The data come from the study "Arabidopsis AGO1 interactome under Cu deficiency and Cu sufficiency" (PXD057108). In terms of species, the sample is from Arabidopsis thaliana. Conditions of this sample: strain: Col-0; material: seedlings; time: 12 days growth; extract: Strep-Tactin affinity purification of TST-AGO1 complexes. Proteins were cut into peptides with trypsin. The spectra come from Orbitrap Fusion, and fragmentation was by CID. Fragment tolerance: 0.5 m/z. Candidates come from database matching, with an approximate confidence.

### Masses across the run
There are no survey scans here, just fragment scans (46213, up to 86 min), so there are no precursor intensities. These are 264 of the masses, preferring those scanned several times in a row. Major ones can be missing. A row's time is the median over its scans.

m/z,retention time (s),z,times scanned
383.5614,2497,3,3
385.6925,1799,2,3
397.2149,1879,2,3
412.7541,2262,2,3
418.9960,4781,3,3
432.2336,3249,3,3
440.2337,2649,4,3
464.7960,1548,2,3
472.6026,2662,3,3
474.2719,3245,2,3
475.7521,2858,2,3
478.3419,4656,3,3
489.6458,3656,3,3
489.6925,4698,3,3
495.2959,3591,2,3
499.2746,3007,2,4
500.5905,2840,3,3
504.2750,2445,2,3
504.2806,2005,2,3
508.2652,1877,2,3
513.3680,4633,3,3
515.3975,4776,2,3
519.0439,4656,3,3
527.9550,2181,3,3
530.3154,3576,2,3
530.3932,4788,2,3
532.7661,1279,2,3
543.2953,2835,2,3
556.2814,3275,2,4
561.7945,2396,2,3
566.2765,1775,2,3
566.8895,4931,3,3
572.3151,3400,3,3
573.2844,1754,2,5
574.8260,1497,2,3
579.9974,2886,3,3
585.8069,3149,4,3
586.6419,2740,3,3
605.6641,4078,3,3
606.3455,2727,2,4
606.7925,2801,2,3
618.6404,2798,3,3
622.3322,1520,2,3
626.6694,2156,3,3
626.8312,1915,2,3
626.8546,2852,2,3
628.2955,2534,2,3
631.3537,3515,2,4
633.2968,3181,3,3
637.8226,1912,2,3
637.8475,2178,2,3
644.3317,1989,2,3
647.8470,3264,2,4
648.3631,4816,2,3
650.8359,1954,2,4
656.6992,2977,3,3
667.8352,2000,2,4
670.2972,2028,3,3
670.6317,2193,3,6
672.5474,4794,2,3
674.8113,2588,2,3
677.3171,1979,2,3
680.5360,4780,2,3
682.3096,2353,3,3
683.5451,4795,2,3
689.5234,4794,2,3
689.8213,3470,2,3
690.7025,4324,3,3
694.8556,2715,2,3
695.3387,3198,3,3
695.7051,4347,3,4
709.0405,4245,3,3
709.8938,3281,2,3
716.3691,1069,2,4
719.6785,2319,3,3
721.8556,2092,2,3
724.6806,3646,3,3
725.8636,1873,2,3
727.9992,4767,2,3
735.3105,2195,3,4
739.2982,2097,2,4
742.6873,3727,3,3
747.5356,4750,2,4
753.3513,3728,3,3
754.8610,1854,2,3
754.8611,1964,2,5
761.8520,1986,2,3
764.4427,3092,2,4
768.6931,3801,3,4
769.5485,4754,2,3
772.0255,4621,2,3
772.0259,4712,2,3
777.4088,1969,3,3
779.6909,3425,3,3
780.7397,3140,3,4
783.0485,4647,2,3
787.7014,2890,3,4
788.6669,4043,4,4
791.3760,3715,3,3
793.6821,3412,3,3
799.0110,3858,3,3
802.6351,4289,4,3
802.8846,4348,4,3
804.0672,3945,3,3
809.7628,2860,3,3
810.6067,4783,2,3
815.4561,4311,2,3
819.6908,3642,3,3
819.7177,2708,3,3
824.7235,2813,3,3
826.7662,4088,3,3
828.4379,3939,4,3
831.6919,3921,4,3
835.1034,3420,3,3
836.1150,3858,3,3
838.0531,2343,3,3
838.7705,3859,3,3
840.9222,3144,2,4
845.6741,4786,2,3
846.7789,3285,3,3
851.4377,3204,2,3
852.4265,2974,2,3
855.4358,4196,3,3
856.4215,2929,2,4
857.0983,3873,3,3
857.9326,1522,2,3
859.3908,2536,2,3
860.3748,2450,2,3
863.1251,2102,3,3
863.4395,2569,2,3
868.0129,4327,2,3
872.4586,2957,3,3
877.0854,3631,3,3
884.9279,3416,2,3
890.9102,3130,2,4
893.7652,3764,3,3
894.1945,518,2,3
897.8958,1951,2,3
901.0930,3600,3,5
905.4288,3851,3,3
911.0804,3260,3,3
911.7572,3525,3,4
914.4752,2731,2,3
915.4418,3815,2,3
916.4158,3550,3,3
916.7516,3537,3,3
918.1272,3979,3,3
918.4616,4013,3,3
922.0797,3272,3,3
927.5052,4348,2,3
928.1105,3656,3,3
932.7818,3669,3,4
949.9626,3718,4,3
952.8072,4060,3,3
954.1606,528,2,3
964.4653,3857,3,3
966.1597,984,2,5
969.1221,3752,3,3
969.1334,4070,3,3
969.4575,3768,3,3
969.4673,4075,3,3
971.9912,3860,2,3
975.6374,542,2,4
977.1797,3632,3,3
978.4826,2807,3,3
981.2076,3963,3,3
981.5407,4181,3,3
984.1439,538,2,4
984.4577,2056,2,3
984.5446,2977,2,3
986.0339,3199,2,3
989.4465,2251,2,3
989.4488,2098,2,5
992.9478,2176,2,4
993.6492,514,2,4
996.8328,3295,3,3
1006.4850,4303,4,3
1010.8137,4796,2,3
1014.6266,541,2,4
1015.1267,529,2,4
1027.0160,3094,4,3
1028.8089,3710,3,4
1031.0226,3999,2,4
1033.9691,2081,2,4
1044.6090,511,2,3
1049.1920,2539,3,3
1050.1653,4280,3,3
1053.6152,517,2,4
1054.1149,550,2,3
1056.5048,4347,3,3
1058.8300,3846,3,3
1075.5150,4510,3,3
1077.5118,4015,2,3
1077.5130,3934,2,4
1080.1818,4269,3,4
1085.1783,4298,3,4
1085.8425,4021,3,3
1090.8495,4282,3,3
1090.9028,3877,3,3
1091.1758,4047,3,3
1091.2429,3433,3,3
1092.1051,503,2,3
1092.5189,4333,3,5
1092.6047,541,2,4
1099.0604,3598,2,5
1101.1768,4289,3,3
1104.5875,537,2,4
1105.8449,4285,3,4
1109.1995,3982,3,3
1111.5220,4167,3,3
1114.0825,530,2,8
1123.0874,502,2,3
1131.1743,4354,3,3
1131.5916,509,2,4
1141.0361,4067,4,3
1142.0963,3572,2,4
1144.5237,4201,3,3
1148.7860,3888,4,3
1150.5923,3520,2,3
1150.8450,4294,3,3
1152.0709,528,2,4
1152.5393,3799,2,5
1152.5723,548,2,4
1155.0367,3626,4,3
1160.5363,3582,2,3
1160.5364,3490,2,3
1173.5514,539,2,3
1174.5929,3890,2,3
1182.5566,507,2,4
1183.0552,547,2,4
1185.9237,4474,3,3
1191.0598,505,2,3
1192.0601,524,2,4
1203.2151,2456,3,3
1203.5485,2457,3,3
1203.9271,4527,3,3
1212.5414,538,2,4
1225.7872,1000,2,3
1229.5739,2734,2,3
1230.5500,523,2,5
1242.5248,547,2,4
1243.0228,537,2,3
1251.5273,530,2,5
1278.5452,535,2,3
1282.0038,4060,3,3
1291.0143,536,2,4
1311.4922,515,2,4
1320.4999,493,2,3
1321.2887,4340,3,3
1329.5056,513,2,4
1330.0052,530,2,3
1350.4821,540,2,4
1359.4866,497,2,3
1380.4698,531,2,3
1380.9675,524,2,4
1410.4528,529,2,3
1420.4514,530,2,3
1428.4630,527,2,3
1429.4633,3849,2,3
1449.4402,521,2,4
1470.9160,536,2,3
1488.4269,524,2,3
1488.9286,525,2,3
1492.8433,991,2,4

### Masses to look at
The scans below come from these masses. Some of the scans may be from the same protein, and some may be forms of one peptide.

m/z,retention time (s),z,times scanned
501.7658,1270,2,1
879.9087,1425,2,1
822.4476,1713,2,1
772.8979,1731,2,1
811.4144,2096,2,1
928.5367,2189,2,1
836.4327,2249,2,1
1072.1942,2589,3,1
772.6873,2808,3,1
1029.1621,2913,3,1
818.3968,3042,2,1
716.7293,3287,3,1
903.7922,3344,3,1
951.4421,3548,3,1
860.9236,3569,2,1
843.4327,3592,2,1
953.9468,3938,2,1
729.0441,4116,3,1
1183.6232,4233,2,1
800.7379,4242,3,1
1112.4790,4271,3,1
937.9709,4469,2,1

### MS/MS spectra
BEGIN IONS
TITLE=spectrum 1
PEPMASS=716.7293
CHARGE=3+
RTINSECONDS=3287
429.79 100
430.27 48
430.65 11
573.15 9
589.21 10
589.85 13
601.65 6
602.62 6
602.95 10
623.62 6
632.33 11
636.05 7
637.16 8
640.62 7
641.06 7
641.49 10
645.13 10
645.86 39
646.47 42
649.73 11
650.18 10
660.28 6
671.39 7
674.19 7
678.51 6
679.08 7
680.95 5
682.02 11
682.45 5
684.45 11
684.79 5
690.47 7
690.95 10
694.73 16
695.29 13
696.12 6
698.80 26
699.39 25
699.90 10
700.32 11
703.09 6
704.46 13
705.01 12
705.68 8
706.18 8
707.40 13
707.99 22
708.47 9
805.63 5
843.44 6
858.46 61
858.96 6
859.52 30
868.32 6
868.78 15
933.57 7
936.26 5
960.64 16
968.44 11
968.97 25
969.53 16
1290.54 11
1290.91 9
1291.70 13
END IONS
Suggested sequence: VLAEDIRAPDPLPPYPASVK
Est. probability: 0.90
From: Molybdopterin biosynthesis protein CNX1 (CNX1, Q39054)
Assignments: 858.46 y8 | 429.79 y8++ | 641.06 y12++ | 868.78 y16++ | 968.97 y18++ | 589.21 b11++ | 1290.54 b12 | 645.86 b12++ | 694.73 b13++

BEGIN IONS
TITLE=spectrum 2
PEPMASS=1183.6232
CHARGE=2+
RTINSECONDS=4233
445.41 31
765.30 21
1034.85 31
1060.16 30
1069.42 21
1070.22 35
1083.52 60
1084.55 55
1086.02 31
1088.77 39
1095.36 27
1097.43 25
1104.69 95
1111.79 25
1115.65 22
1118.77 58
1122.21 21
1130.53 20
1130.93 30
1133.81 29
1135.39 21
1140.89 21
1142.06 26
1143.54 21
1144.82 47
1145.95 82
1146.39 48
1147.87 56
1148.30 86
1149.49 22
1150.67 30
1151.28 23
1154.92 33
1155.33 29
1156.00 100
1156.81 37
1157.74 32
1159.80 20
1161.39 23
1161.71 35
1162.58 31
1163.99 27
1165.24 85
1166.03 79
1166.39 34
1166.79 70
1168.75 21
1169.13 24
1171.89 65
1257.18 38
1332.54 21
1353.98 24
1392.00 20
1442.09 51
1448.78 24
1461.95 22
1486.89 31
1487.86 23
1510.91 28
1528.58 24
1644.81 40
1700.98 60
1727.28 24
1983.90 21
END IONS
Suggested sequence: unknown

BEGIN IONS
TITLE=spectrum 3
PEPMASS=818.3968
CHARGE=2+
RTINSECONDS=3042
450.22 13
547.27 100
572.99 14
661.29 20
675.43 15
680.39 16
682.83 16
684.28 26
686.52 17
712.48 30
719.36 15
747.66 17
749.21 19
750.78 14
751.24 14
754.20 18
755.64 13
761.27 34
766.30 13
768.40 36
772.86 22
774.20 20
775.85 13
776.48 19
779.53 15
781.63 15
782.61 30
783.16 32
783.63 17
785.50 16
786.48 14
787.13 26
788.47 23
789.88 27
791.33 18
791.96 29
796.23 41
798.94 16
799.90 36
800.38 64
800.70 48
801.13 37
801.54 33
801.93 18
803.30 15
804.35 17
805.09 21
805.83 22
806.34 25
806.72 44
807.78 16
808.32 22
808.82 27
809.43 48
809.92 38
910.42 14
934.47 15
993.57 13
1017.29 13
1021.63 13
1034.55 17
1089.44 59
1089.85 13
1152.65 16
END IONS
Suggested sequence: AVELAMSC[Carbamidomethyl]LNPSSTR
Est. probability: 0.99
From: Leucine-rich repeat protein kinase family protein (SIF3, F4IB63)
Assignments: 450.22 y4 | 547.27 y5 | 661.29 y6 | 934.47 y8 | 1021.63 y9 | 1152.65 y10 | 783.16 y14++ | 1089.44 b10 | 684.28 b7-H2O | 809.43 prec-H2O++

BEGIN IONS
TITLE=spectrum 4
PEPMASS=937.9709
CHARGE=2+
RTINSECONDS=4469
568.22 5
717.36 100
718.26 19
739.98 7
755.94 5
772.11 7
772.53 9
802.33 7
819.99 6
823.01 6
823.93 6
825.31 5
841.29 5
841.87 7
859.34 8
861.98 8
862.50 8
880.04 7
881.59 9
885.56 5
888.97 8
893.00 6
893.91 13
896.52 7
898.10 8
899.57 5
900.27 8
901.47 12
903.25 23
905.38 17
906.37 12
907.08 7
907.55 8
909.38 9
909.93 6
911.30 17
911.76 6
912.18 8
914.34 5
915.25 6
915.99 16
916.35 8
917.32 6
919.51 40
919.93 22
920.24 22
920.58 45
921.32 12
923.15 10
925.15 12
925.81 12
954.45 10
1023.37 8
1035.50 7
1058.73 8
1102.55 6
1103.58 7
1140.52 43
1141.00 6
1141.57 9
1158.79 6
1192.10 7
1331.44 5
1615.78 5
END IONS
Suggested sequence: [Gln->pyro-Glu]-QLTLEGFSLSVPADQMR
Est. probability: 0.90
From: Protein BLISTER (BLI, Q9LIQ9)
Assignments: 717.36 y6 | 903.25 y8 | 1103.58 y10 | 568.22 b5 | 772.53 b7 | 859.34 b8 | 1158.79 b11 | 885.56 y8-H2O | 841.29 b8-H2O | 954.45 b9-H2O | 1140.52 b11-H2O | 718.26 y6 iso1

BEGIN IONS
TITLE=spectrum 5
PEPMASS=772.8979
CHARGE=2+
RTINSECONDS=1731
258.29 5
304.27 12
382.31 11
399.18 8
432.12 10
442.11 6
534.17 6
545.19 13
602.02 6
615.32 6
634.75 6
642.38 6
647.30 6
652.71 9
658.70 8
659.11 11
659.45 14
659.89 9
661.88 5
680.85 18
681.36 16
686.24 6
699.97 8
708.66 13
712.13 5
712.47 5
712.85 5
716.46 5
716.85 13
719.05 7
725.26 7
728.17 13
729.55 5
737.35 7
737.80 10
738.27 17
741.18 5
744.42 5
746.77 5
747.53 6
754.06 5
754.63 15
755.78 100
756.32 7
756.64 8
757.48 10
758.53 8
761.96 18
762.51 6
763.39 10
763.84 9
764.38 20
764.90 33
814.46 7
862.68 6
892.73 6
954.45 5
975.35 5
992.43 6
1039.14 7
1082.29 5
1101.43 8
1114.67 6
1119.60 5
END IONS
Suggested sequence: IAGGQQEVC[Carbamidomethyl]GIREK
Est. probability: 0.99
From: Stromal cell-derived factor 2-like protein (SDF2, Q93ZE8)
Assignments: 432.12 y3 | 545.19 y4 | 652.71 y11++ | 680.85 y12++ | 699.97 b13++ | 1101.43 y9-NH3 | 399.18 a5 | 763.84 prec-H2O++

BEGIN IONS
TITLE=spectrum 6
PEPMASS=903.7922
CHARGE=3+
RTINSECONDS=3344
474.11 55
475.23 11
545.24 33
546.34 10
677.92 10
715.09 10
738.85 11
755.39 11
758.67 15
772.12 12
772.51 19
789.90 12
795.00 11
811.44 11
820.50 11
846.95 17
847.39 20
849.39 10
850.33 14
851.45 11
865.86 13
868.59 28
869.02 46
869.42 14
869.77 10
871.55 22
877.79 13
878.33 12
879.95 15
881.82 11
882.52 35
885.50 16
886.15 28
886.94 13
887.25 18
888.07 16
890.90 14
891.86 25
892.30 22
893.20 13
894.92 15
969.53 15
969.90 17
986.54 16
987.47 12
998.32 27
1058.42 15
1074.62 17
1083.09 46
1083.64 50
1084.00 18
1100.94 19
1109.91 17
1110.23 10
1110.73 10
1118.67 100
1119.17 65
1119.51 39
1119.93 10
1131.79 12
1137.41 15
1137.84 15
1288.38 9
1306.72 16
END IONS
Suggested sequence: NSSLRPTNGYAFISTSQIGGLAPDSR
Est. probability: 0.90
From: Outer membrane OMP85 family protein (F9F8.12, Q9SRL6)
Assignments: 474.11 y4 | 545.24 y5 | 772.51 y8 | 885.50 y9 | 892.30 y17++ | 969.90 b18++ | 998.32 b19++ | 1083.09 b21++ | 1118.67 b22++ | 475.23 y4 iso1 | 546.34 y5 iso1

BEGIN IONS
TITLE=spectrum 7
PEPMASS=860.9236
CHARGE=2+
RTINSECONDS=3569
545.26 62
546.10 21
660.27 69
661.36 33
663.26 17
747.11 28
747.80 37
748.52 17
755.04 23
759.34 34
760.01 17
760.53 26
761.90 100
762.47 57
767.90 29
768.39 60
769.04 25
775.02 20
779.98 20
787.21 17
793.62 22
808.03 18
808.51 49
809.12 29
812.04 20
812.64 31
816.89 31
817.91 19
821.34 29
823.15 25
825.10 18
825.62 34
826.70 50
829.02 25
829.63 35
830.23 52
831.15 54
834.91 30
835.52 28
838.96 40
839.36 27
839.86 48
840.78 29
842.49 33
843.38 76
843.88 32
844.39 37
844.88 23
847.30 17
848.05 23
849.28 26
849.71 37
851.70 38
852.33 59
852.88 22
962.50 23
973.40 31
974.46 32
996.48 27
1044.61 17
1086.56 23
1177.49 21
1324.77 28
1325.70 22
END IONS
Suggested sequence: TVGFTEIDVVDPESGR
Est. probability: 0.90
From: Probable acyl-activating enzyme 5, peroxisomal (AAE5, Q9FFE6)
Assignments: 545.26 y5 | 660.27 y6 | 759.34 y7 | 973.40 y9 | 1086.56 y10 | 748.52 b7 | 962.50 b9 | 852.33 prec-H2O++ | 546.10 y5 iso1 | 661.36 y6 iso1

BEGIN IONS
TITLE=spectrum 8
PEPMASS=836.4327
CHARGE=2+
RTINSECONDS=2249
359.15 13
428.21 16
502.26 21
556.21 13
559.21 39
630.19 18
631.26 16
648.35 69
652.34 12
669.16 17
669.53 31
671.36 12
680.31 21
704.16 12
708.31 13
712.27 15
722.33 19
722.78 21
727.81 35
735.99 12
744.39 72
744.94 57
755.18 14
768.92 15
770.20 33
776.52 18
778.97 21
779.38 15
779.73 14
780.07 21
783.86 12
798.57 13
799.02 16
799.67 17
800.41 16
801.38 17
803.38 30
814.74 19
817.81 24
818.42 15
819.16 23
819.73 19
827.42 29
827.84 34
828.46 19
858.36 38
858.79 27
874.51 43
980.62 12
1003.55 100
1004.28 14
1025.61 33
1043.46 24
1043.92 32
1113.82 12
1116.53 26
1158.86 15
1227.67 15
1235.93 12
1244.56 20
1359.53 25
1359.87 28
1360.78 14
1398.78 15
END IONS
Suggested sequence: LAKDQIEAEDAEIAR
Est. probability: 0.99
From: hypothetical protein (AT9943_LOCUS19749, A0A7G2FG86)
Assignments: 359.15 y3 | 559.21 y5 | 803.38 y7 | 874.51 y8 | 1003.55 y9 | 502.26 y9++ | 1116.53 y10 | 1244.56 y11 | 1359.87 y12 | 680.31 y12++ | 744.39 y13++ | 780.07 y14++ | 428.21 b4 | 556.21 b5 | 669.53 b6 | 798.57 b7 | 1227.67 y11-NH3 | 652.34 b6-NH3 | 980.62 b9-H2O | 827.84 prec-H2O++ | 1360.78 y12 iso1

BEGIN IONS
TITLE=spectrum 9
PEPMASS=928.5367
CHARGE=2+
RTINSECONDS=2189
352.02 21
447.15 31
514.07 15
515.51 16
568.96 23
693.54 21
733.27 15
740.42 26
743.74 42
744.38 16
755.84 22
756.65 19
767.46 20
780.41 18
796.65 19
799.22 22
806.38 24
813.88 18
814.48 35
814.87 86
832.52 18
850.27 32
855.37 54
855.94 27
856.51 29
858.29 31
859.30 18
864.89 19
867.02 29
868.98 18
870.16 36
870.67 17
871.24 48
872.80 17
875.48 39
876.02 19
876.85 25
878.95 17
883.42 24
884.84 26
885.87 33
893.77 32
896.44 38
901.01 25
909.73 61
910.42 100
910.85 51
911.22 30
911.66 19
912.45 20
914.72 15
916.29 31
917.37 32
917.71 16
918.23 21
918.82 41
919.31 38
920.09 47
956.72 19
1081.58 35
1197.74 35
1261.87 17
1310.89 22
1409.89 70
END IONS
Suggested sequence: KLEAQTQRLELVTAQK
Est. probability: 0.98
From: Protein BLISTER (BLI, Q9LIQ9)
Assignments: 447.15 y4 | 743.74 y13++ | 864.89 y15++ | 1197.74 b10 | 1310.89 b11 | 1409.89 b12 | 799.22 y14-H2O++ or b7 | 919.31 prec-H2O++

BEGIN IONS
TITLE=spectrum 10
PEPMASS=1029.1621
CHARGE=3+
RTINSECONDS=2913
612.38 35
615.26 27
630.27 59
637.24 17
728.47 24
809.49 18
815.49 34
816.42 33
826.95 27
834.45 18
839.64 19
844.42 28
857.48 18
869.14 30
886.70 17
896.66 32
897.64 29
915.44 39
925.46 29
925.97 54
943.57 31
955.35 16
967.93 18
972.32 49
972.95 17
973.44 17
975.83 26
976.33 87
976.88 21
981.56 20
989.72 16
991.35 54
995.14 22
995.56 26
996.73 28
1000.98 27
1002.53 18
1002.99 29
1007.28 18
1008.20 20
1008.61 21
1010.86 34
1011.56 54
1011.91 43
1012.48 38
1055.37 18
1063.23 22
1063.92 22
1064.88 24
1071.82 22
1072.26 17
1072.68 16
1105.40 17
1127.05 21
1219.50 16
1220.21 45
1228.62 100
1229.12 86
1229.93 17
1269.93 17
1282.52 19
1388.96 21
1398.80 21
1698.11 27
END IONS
Suggested sequence: ASQNTQPVDNSQQSVIDSDGAGASISNGPLK
Est. probability: 0.90
From: Protein BLISTER (BLI, Q9LIQ9)
Assignments: 615.26 y6 | 728.47 y7 | 815.49 y8 | 886.70 y9 | 943.57 y10 | 844.42 y18++ | 972.32 y20++ | 1228.62 y25++ | 630.27 b6 | 1055.37 b10 | 1398.80 b13 | 1008.20 b19++ | 1072.26 b21++ | 925.46 y10-H2O | 612.38 b6-H2O | 1063.23 b21-H2O++ | 1127.05 b23-H2O++

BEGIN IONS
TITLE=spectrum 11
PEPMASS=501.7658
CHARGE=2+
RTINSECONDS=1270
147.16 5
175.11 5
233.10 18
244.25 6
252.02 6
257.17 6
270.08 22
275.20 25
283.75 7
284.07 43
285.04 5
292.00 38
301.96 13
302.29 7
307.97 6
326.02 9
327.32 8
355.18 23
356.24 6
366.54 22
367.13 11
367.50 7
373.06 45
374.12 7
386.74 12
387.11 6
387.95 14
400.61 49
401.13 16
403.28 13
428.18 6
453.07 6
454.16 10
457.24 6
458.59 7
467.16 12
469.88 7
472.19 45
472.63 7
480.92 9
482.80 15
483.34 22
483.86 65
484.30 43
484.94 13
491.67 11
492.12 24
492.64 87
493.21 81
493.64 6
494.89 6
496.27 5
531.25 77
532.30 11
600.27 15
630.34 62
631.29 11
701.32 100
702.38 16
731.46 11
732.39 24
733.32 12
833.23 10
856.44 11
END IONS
Suggested sequence: DSVAVQQQK
Est. probability: 0.99
From: Peroxidase 71 (PER71, Q43387)
Assignments: 147.16 y1 | 275.20 y2 | 403.28 y3 | 531.25 y4 | 630.34 y5 | 701.32 y6 | 400.61 y7++ | 301.96 b3 | 373.06 b4 | 472.19 b5 | 600.27 b6 | 856.44 b8 | 257.17 y2-H2O | 284.07 b3-H2O | 355.18 b4-H2O | 454.16 b5-H2O | 175.11 a2 | 492.64 prec-H2O++ | 356.24 b4-H2O iso1 | 374.12 b4 iso1 | 532.30 y4 iso1 | 631.29 y5 iso1 | 702.38 y6 iso1

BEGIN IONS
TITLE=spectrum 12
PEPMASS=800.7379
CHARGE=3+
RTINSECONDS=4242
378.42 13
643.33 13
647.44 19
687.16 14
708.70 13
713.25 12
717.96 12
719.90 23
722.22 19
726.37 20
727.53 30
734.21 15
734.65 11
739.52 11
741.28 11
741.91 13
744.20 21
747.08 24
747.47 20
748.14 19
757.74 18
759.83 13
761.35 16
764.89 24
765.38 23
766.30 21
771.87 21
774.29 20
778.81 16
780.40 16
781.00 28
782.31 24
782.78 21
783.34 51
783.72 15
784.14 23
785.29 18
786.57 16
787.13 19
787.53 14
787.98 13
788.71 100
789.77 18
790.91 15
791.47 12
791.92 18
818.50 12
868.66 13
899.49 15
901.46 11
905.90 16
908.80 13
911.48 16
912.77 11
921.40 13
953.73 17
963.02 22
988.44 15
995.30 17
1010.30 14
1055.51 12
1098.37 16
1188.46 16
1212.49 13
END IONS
Suggested sequence: DSPYNALGTGLVYTSDVGLVSSGK
Est. probability: 0.90
From: Leucine-rich repeat protein kinase family protein (SIF3, F4IB63)
Assignments: 647.44 y7 | 1212.49 y12 | 791.92 y16++ | 912.77 y19++ | 761.35 b7 | 818.50 b8 | 1188.46 b12 | 905.90 b18++ | 1055.51 b21++ | 901.46 b9-H2O | 783.34 y16-H2O++ or y16-NH3++

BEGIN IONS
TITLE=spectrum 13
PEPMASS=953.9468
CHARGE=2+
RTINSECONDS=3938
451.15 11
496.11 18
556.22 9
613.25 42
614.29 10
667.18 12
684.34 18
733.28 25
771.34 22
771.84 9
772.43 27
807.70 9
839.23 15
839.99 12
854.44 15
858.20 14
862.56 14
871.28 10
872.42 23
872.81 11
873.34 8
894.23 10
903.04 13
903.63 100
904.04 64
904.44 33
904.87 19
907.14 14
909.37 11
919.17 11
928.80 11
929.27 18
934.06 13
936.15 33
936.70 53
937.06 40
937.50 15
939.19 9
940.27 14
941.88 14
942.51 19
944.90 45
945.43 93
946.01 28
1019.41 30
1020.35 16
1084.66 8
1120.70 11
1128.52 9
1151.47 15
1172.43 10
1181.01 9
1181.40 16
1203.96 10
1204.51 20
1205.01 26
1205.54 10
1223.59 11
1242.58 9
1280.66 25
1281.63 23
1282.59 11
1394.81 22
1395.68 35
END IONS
Suggested sequence: QGGNGVNGGFFTSAGSFFR
Est. probability: 0.99
From: Polyadenylate-binding protein-interacting protein 11 (CID11, Q9LPI5)
Assignments: 556.22 y4 | 613.25 y5 | 771.34 y7 | 872.42 y8 | 1019.41 y9 | 1223.59 y11 | 1280.66 y12 | 451.15 y3-H2O | 854.44 y8-H2O | 496.11 b6-NH3 | 667.18 b8-NH3 | 871.28 b10-NH3 | 684.34 b8 or y6 | 944.90 prec-H2O++ | 614.29 y5 iso1 | 1020.35 y9 iso1 | 1281.63 y12 iso1

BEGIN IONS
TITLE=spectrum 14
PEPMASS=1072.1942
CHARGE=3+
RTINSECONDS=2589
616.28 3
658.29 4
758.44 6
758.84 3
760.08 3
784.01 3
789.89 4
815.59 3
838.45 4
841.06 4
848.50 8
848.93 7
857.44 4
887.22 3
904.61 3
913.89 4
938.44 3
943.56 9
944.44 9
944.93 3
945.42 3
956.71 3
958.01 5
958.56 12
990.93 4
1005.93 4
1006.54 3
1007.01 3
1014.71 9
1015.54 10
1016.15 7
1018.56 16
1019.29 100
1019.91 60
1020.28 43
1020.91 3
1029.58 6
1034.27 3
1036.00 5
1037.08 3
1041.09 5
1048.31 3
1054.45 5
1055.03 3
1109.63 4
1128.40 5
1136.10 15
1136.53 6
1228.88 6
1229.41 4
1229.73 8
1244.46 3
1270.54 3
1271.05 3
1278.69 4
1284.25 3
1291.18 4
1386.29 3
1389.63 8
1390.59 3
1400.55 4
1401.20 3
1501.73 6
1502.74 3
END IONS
Suggested sequence: KASQNTQPVDNSQQSVIDSDGAGASISN[Deamidated]GPLK
Est. probability: 0.45
Could also be: KASQNTQPVDNSQQSVIDSDGAGASISNGPLK isolated at M+1 - 0.25
From: Protein BLISTER (BLI, Q9LIQ9), if the peptide is right
Assignments under the best match: 616.28 y6 | 1015.54 y11 | 1389.63 y15 | 758.44 b7 | 1270.54 b12 | 1014.71 b19++ | 1136.10 b22++ | 1390.59 y15 iso1

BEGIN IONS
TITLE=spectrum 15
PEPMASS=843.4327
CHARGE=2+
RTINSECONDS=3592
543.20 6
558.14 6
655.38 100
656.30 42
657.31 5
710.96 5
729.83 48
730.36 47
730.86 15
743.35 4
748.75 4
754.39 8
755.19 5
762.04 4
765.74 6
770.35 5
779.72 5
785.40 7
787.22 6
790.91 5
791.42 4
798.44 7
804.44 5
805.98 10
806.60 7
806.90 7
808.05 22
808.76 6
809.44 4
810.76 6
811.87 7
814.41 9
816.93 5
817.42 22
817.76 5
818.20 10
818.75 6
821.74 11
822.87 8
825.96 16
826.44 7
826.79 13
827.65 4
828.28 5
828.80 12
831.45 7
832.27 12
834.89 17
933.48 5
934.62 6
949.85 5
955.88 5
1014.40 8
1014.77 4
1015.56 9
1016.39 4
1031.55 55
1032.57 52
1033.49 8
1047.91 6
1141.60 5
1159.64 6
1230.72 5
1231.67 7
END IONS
Suggested sequence: LNPMAEEFVPPSLNK
Est. probability: 0.99
From: Polyadenylate-binding protein-interacting protein 11 (CID11, Q9LPI5)
Assignments: 655.38 y6 | 754.39 y7 | 1159.64 y10 | 1230.72 y11 | 729.83 y13++ | 785.40 b7 | 1031.55 b9 | 1141.60 y10-H2O | 1014.40 b9-NH3

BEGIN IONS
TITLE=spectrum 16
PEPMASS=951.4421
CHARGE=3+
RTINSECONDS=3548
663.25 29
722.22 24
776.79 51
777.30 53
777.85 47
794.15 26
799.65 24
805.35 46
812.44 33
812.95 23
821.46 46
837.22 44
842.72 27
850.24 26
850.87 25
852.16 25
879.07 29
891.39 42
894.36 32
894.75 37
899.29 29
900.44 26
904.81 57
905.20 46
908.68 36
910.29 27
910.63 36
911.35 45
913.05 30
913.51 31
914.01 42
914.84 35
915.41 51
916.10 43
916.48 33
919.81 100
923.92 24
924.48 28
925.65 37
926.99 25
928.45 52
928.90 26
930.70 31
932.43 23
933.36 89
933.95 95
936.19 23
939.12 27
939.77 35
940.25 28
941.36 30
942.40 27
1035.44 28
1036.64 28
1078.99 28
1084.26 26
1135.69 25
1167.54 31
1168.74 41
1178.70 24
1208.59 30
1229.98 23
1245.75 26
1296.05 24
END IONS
Suggested sequence: YTENGMSEDLAYKNTVEC[Carbamidomethyl]ITGTISR
Est. probability: 0.90
From: Ketol-acid reductoisomerase, chloroplastic (At3g58610, Q05758)
Assignments: 821.46 y14++ | 913.51 y16++ | 1035.44 y18++ | 1078.99 y19++ | 1229.98 y22++ | 1296.05 b23++ | 1135.69 y10 or y20-H2O++

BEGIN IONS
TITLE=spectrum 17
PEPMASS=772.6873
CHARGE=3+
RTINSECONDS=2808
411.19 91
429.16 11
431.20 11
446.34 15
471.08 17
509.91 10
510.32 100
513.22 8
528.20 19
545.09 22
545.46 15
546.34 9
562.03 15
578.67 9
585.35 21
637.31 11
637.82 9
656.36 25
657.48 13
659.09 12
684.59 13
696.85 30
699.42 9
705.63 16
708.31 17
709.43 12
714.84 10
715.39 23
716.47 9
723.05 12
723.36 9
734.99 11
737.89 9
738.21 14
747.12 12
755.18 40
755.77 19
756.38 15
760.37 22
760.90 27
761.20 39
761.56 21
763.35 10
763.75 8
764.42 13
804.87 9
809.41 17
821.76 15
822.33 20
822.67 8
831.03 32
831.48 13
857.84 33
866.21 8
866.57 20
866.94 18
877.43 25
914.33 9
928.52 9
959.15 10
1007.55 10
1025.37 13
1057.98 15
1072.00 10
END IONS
Suggested sequence: ALAESLASENSSMTDTYNQQR
Est. probability: 0.90
From: Protein BLISTER (BLI, Q9LIQ9)
Assignments: 431.20 y3 | 708.31 y5 | 809.41 y6 | 1025.37 y8 | 723.05 y12++ | 831.03 y14++ | 866.57 y15++ | 585.35 b6 | 656.36 b7 | 696.85 b14++ | 804.87 b16++ | 1007.55 b19++ | 657.48 b7 iso1

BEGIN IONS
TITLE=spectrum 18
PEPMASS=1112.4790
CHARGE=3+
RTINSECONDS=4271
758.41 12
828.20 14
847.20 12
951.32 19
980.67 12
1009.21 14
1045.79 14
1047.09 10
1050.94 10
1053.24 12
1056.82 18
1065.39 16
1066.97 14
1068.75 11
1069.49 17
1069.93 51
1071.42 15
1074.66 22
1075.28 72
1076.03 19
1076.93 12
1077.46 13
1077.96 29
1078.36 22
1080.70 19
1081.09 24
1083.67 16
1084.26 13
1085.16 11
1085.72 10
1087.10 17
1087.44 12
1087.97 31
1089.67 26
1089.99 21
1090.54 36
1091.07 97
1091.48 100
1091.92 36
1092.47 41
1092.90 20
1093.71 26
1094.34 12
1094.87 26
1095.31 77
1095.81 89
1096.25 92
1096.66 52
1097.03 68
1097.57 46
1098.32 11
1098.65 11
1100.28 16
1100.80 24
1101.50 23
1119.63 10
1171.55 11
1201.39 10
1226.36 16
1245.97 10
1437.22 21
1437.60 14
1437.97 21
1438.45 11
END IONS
Suggested sequence: no confident match

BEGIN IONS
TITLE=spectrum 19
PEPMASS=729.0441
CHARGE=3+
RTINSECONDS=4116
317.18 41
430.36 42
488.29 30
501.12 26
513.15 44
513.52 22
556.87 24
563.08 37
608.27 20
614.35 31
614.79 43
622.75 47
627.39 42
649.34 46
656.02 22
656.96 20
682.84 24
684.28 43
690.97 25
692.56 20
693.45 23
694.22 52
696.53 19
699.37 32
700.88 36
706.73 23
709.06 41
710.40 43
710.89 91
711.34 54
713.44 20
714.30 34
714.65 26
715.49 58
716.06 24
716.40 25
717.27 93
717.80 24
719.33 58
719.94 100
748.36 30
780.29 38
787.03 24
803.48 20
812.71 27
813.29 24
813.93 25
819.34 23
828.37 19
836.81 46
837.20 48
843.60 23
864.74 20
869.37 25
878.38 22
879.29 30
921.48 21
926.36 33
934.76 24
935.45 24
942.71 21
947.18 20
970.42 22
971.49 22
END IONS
Suggested sequence: QLEAAC[Carbamidomethyl]PGVVSC[Carbamidomethyl]ADILALAAR
Est. probability: 0.90
From: Peroxidase 71 (PER71, Q43387) (or a close relative)
Assignments: 317.18 y3 | 430.36 y4 | 501.12 y5 | 614.35 y6 | 837.20 y16++ | 926.36 b9 | 513.52 b10++ | 556.87 b11++ | 878.38 b17++ | 970.42 b19++

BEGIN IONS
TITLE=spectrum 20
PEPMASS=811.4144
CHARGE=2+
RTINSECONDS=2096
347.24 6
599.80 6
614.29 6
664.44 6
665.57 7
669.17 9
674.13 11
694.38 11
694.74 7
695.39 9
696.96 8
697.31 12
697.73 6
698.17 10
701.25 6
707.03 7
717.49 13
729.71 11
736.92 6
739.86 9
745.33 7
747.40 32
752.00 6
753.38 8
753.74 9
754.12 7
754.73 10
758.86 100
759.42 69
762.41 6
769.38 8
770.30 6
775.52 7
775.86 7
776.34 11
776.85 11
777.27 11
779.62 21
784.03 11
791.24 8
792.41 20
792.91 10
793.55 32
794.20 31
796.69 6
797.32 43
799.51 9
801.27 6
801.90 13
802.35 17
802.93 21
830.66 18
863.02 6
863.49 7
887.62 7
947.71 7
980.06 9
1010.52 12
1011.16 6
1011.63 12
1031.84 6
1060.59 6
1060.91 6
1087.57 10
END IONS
Suggested sequence: YAGDQEKIQLETAR
Est. probability: 0.90
From: ALBINO3-like protein 1, chloroplastic (ALB4, Q9FYL3)
Assignments: 347.24 y3 | 717.49 y6 | 830.66 y7 | 1087.57 y9 | 694.38 y12++ | 664.44 b6 | 792.41 b7 | 775.52 b7-NH3 | 887.62 b8-H2O | 802.35 prec-H2O++

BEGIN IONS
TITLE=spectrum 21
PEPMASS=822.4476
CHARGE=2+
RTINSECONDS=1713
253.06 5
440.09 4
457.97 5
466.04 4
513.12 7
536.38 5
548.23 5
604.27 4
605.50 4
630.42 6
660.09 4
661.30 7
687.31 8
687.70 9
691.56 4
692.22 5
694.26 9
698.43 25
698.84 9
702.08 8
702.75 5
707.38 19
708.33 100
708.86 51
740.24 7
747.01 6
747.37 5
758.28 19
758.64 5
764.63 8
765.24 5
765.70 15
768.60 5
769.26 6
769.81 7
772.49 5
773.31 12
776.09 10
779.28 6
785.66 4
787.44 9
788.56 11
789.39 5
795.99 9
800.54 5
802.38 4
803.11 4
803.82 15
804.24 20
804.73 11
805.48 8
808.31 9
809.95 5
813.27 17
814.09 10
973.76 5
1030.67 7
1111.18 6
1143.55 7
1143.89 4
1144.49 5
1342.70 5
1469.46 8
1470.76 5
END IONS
Suggested sequence: TFHDLSGKQVEVKR
Est. probability: 0.90
From: Heterogeneous nuclear ribonucleoprotein 1 (RNP1, Q8W034)
Assignments: 630.42 y5 | 1030.67 y9 | 1143.55 y10 | 698.43 y12++ | 1469.46 b13 | 513.12 y4-H2O | 758.28 y6 or b7 | 813.27 prec-H2O++

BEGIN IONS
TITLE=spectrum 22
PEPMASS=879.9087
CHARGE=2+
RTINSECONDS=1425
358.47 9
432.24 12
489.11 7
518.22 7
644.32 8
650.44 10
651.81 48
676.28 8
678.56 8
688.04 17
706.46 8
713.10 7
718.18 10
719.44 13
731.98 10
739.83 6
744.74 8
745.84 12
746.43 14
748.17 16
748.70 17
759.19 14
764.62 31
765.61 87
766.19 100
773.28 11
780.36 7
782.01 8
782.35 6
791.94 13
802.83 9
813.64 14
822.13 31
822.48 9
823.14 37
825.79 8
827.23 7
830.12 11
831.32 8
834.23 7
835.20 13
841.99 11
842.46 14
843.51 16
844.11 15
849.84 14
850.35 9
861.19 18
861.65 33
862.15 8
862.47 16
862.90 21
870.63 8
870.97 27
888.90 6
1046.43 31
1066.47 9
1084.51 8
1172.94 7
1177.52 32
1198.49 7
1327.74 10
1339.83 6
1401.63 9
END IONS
Suggested sequence: AQSASHMELENEKER
Est. probability: 0.99
From: Eukaryotic translation initiation factor 3 subunit A (TIF3A1, Q9LD55)
Assignments: 432.24 y3 | 1046.43 y8 | 1177.52 y9 | 1401.63 y11 | 780.36 y13++ | 713.10 b7 | 842.46 b8 | 1084.51 b10 | 1198.49 b11 | 1066.47 b10-H2O | 870.97 prec-H2O++

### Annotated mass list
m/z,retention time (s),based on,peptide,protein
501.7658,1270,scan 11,DSVAVQQQK,PER71
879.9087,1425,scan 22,AQSASHMELENEKER,TIF3A1
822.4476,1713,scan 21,TFHDLSGKQVEVKR,RNP1
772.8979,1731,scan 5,IAGGQQEVC[Carbamidomethyl]GIREK,SDF2
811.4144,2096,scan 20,YAGDQEKIQLETAR,ALB4
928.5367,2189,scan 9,KLEAQTQRLELVTAQK,BLI
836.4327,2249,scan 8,LAKDQIEAEDAEIAR,hypothetical protein (A0A7G2FG86)
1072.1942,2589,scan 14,KASQNTQPVDNSQQSVIDSDGAGASISN[Deamidated]GPLK (only a guess),"BLI, if the peptide is right"
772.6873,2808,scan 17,ALAESLASENSSMTDTYNQQR,BLI
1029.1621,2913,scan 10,ASQNTQPVDNSQQSVIDSDGAGASISNGPLK,BLI
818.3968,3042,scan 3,AVELAMSC[Carbamidomethyl]LNPSSTR,SIF3
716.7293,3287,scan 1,VLAEDIRAPDPLPPYPASVK,CNX1
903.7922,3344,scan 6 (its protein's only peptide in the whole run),NSSLRPTNGYAFISTSQIGGLAPDSR,F9F8.12 (rests on one peptide)
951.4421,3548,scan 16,YTENGMSEDLAYKNTVEC[Carbamidomethyl]ITGTISR,At3g58610
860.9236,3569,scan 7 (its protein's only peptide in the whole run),TVGFTEIDVVDPESGR,AAE5 (rests on one peptide)
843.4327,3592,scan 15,LNPMAEEFVPPSLNK,CID11
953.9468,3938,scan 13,QGGNGVNGGFFTSAGSFFR,CID11
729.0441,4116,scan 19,QLEAAC[Carbamidomethyl]PGVVSC[Carbamidomethyl]ADILALAAR,PER71 (or a close relative)
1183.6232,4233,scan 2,unknown,-
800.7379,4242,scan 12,DSPYNALGTGLVYTSDVGLVSSGK,SIF3
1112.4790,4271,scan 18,unknown,-
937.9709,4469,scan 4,[Gln->pyro-Glu]-QLTLEGFSLSVPADQMR,BLI

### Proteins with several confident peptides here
- Scans 3 and 12: 2 peptides of Leucine-rich repeat protein kinase family protein (SIF3, F4IB63). These scans cover residues 37-60 and 821-835 of its 884 residues.
- Scans 4, 9, 10 and 17: 4 peptides of Protein BLISTER (BLI, Q9LIQ9). These scans cover residues 35-65, 385-405, 584-600 and 643-658 of its 714 residues. Scan 14 may belong here too.
- Scans 11 and 19: 2 peptides of Peroxidase 71 (PER71, Q43387). These scans cover residues 115-135 and 171-179 of its 328 residues. 1 of the peptides could also come from a close relative.
- Scans 13 and 15: 2 peptides of Polyadenylate-binding protein-interacting protein 11 (CID11, Q9LPI5). These scans cover residues 93-126 of its 358 residues.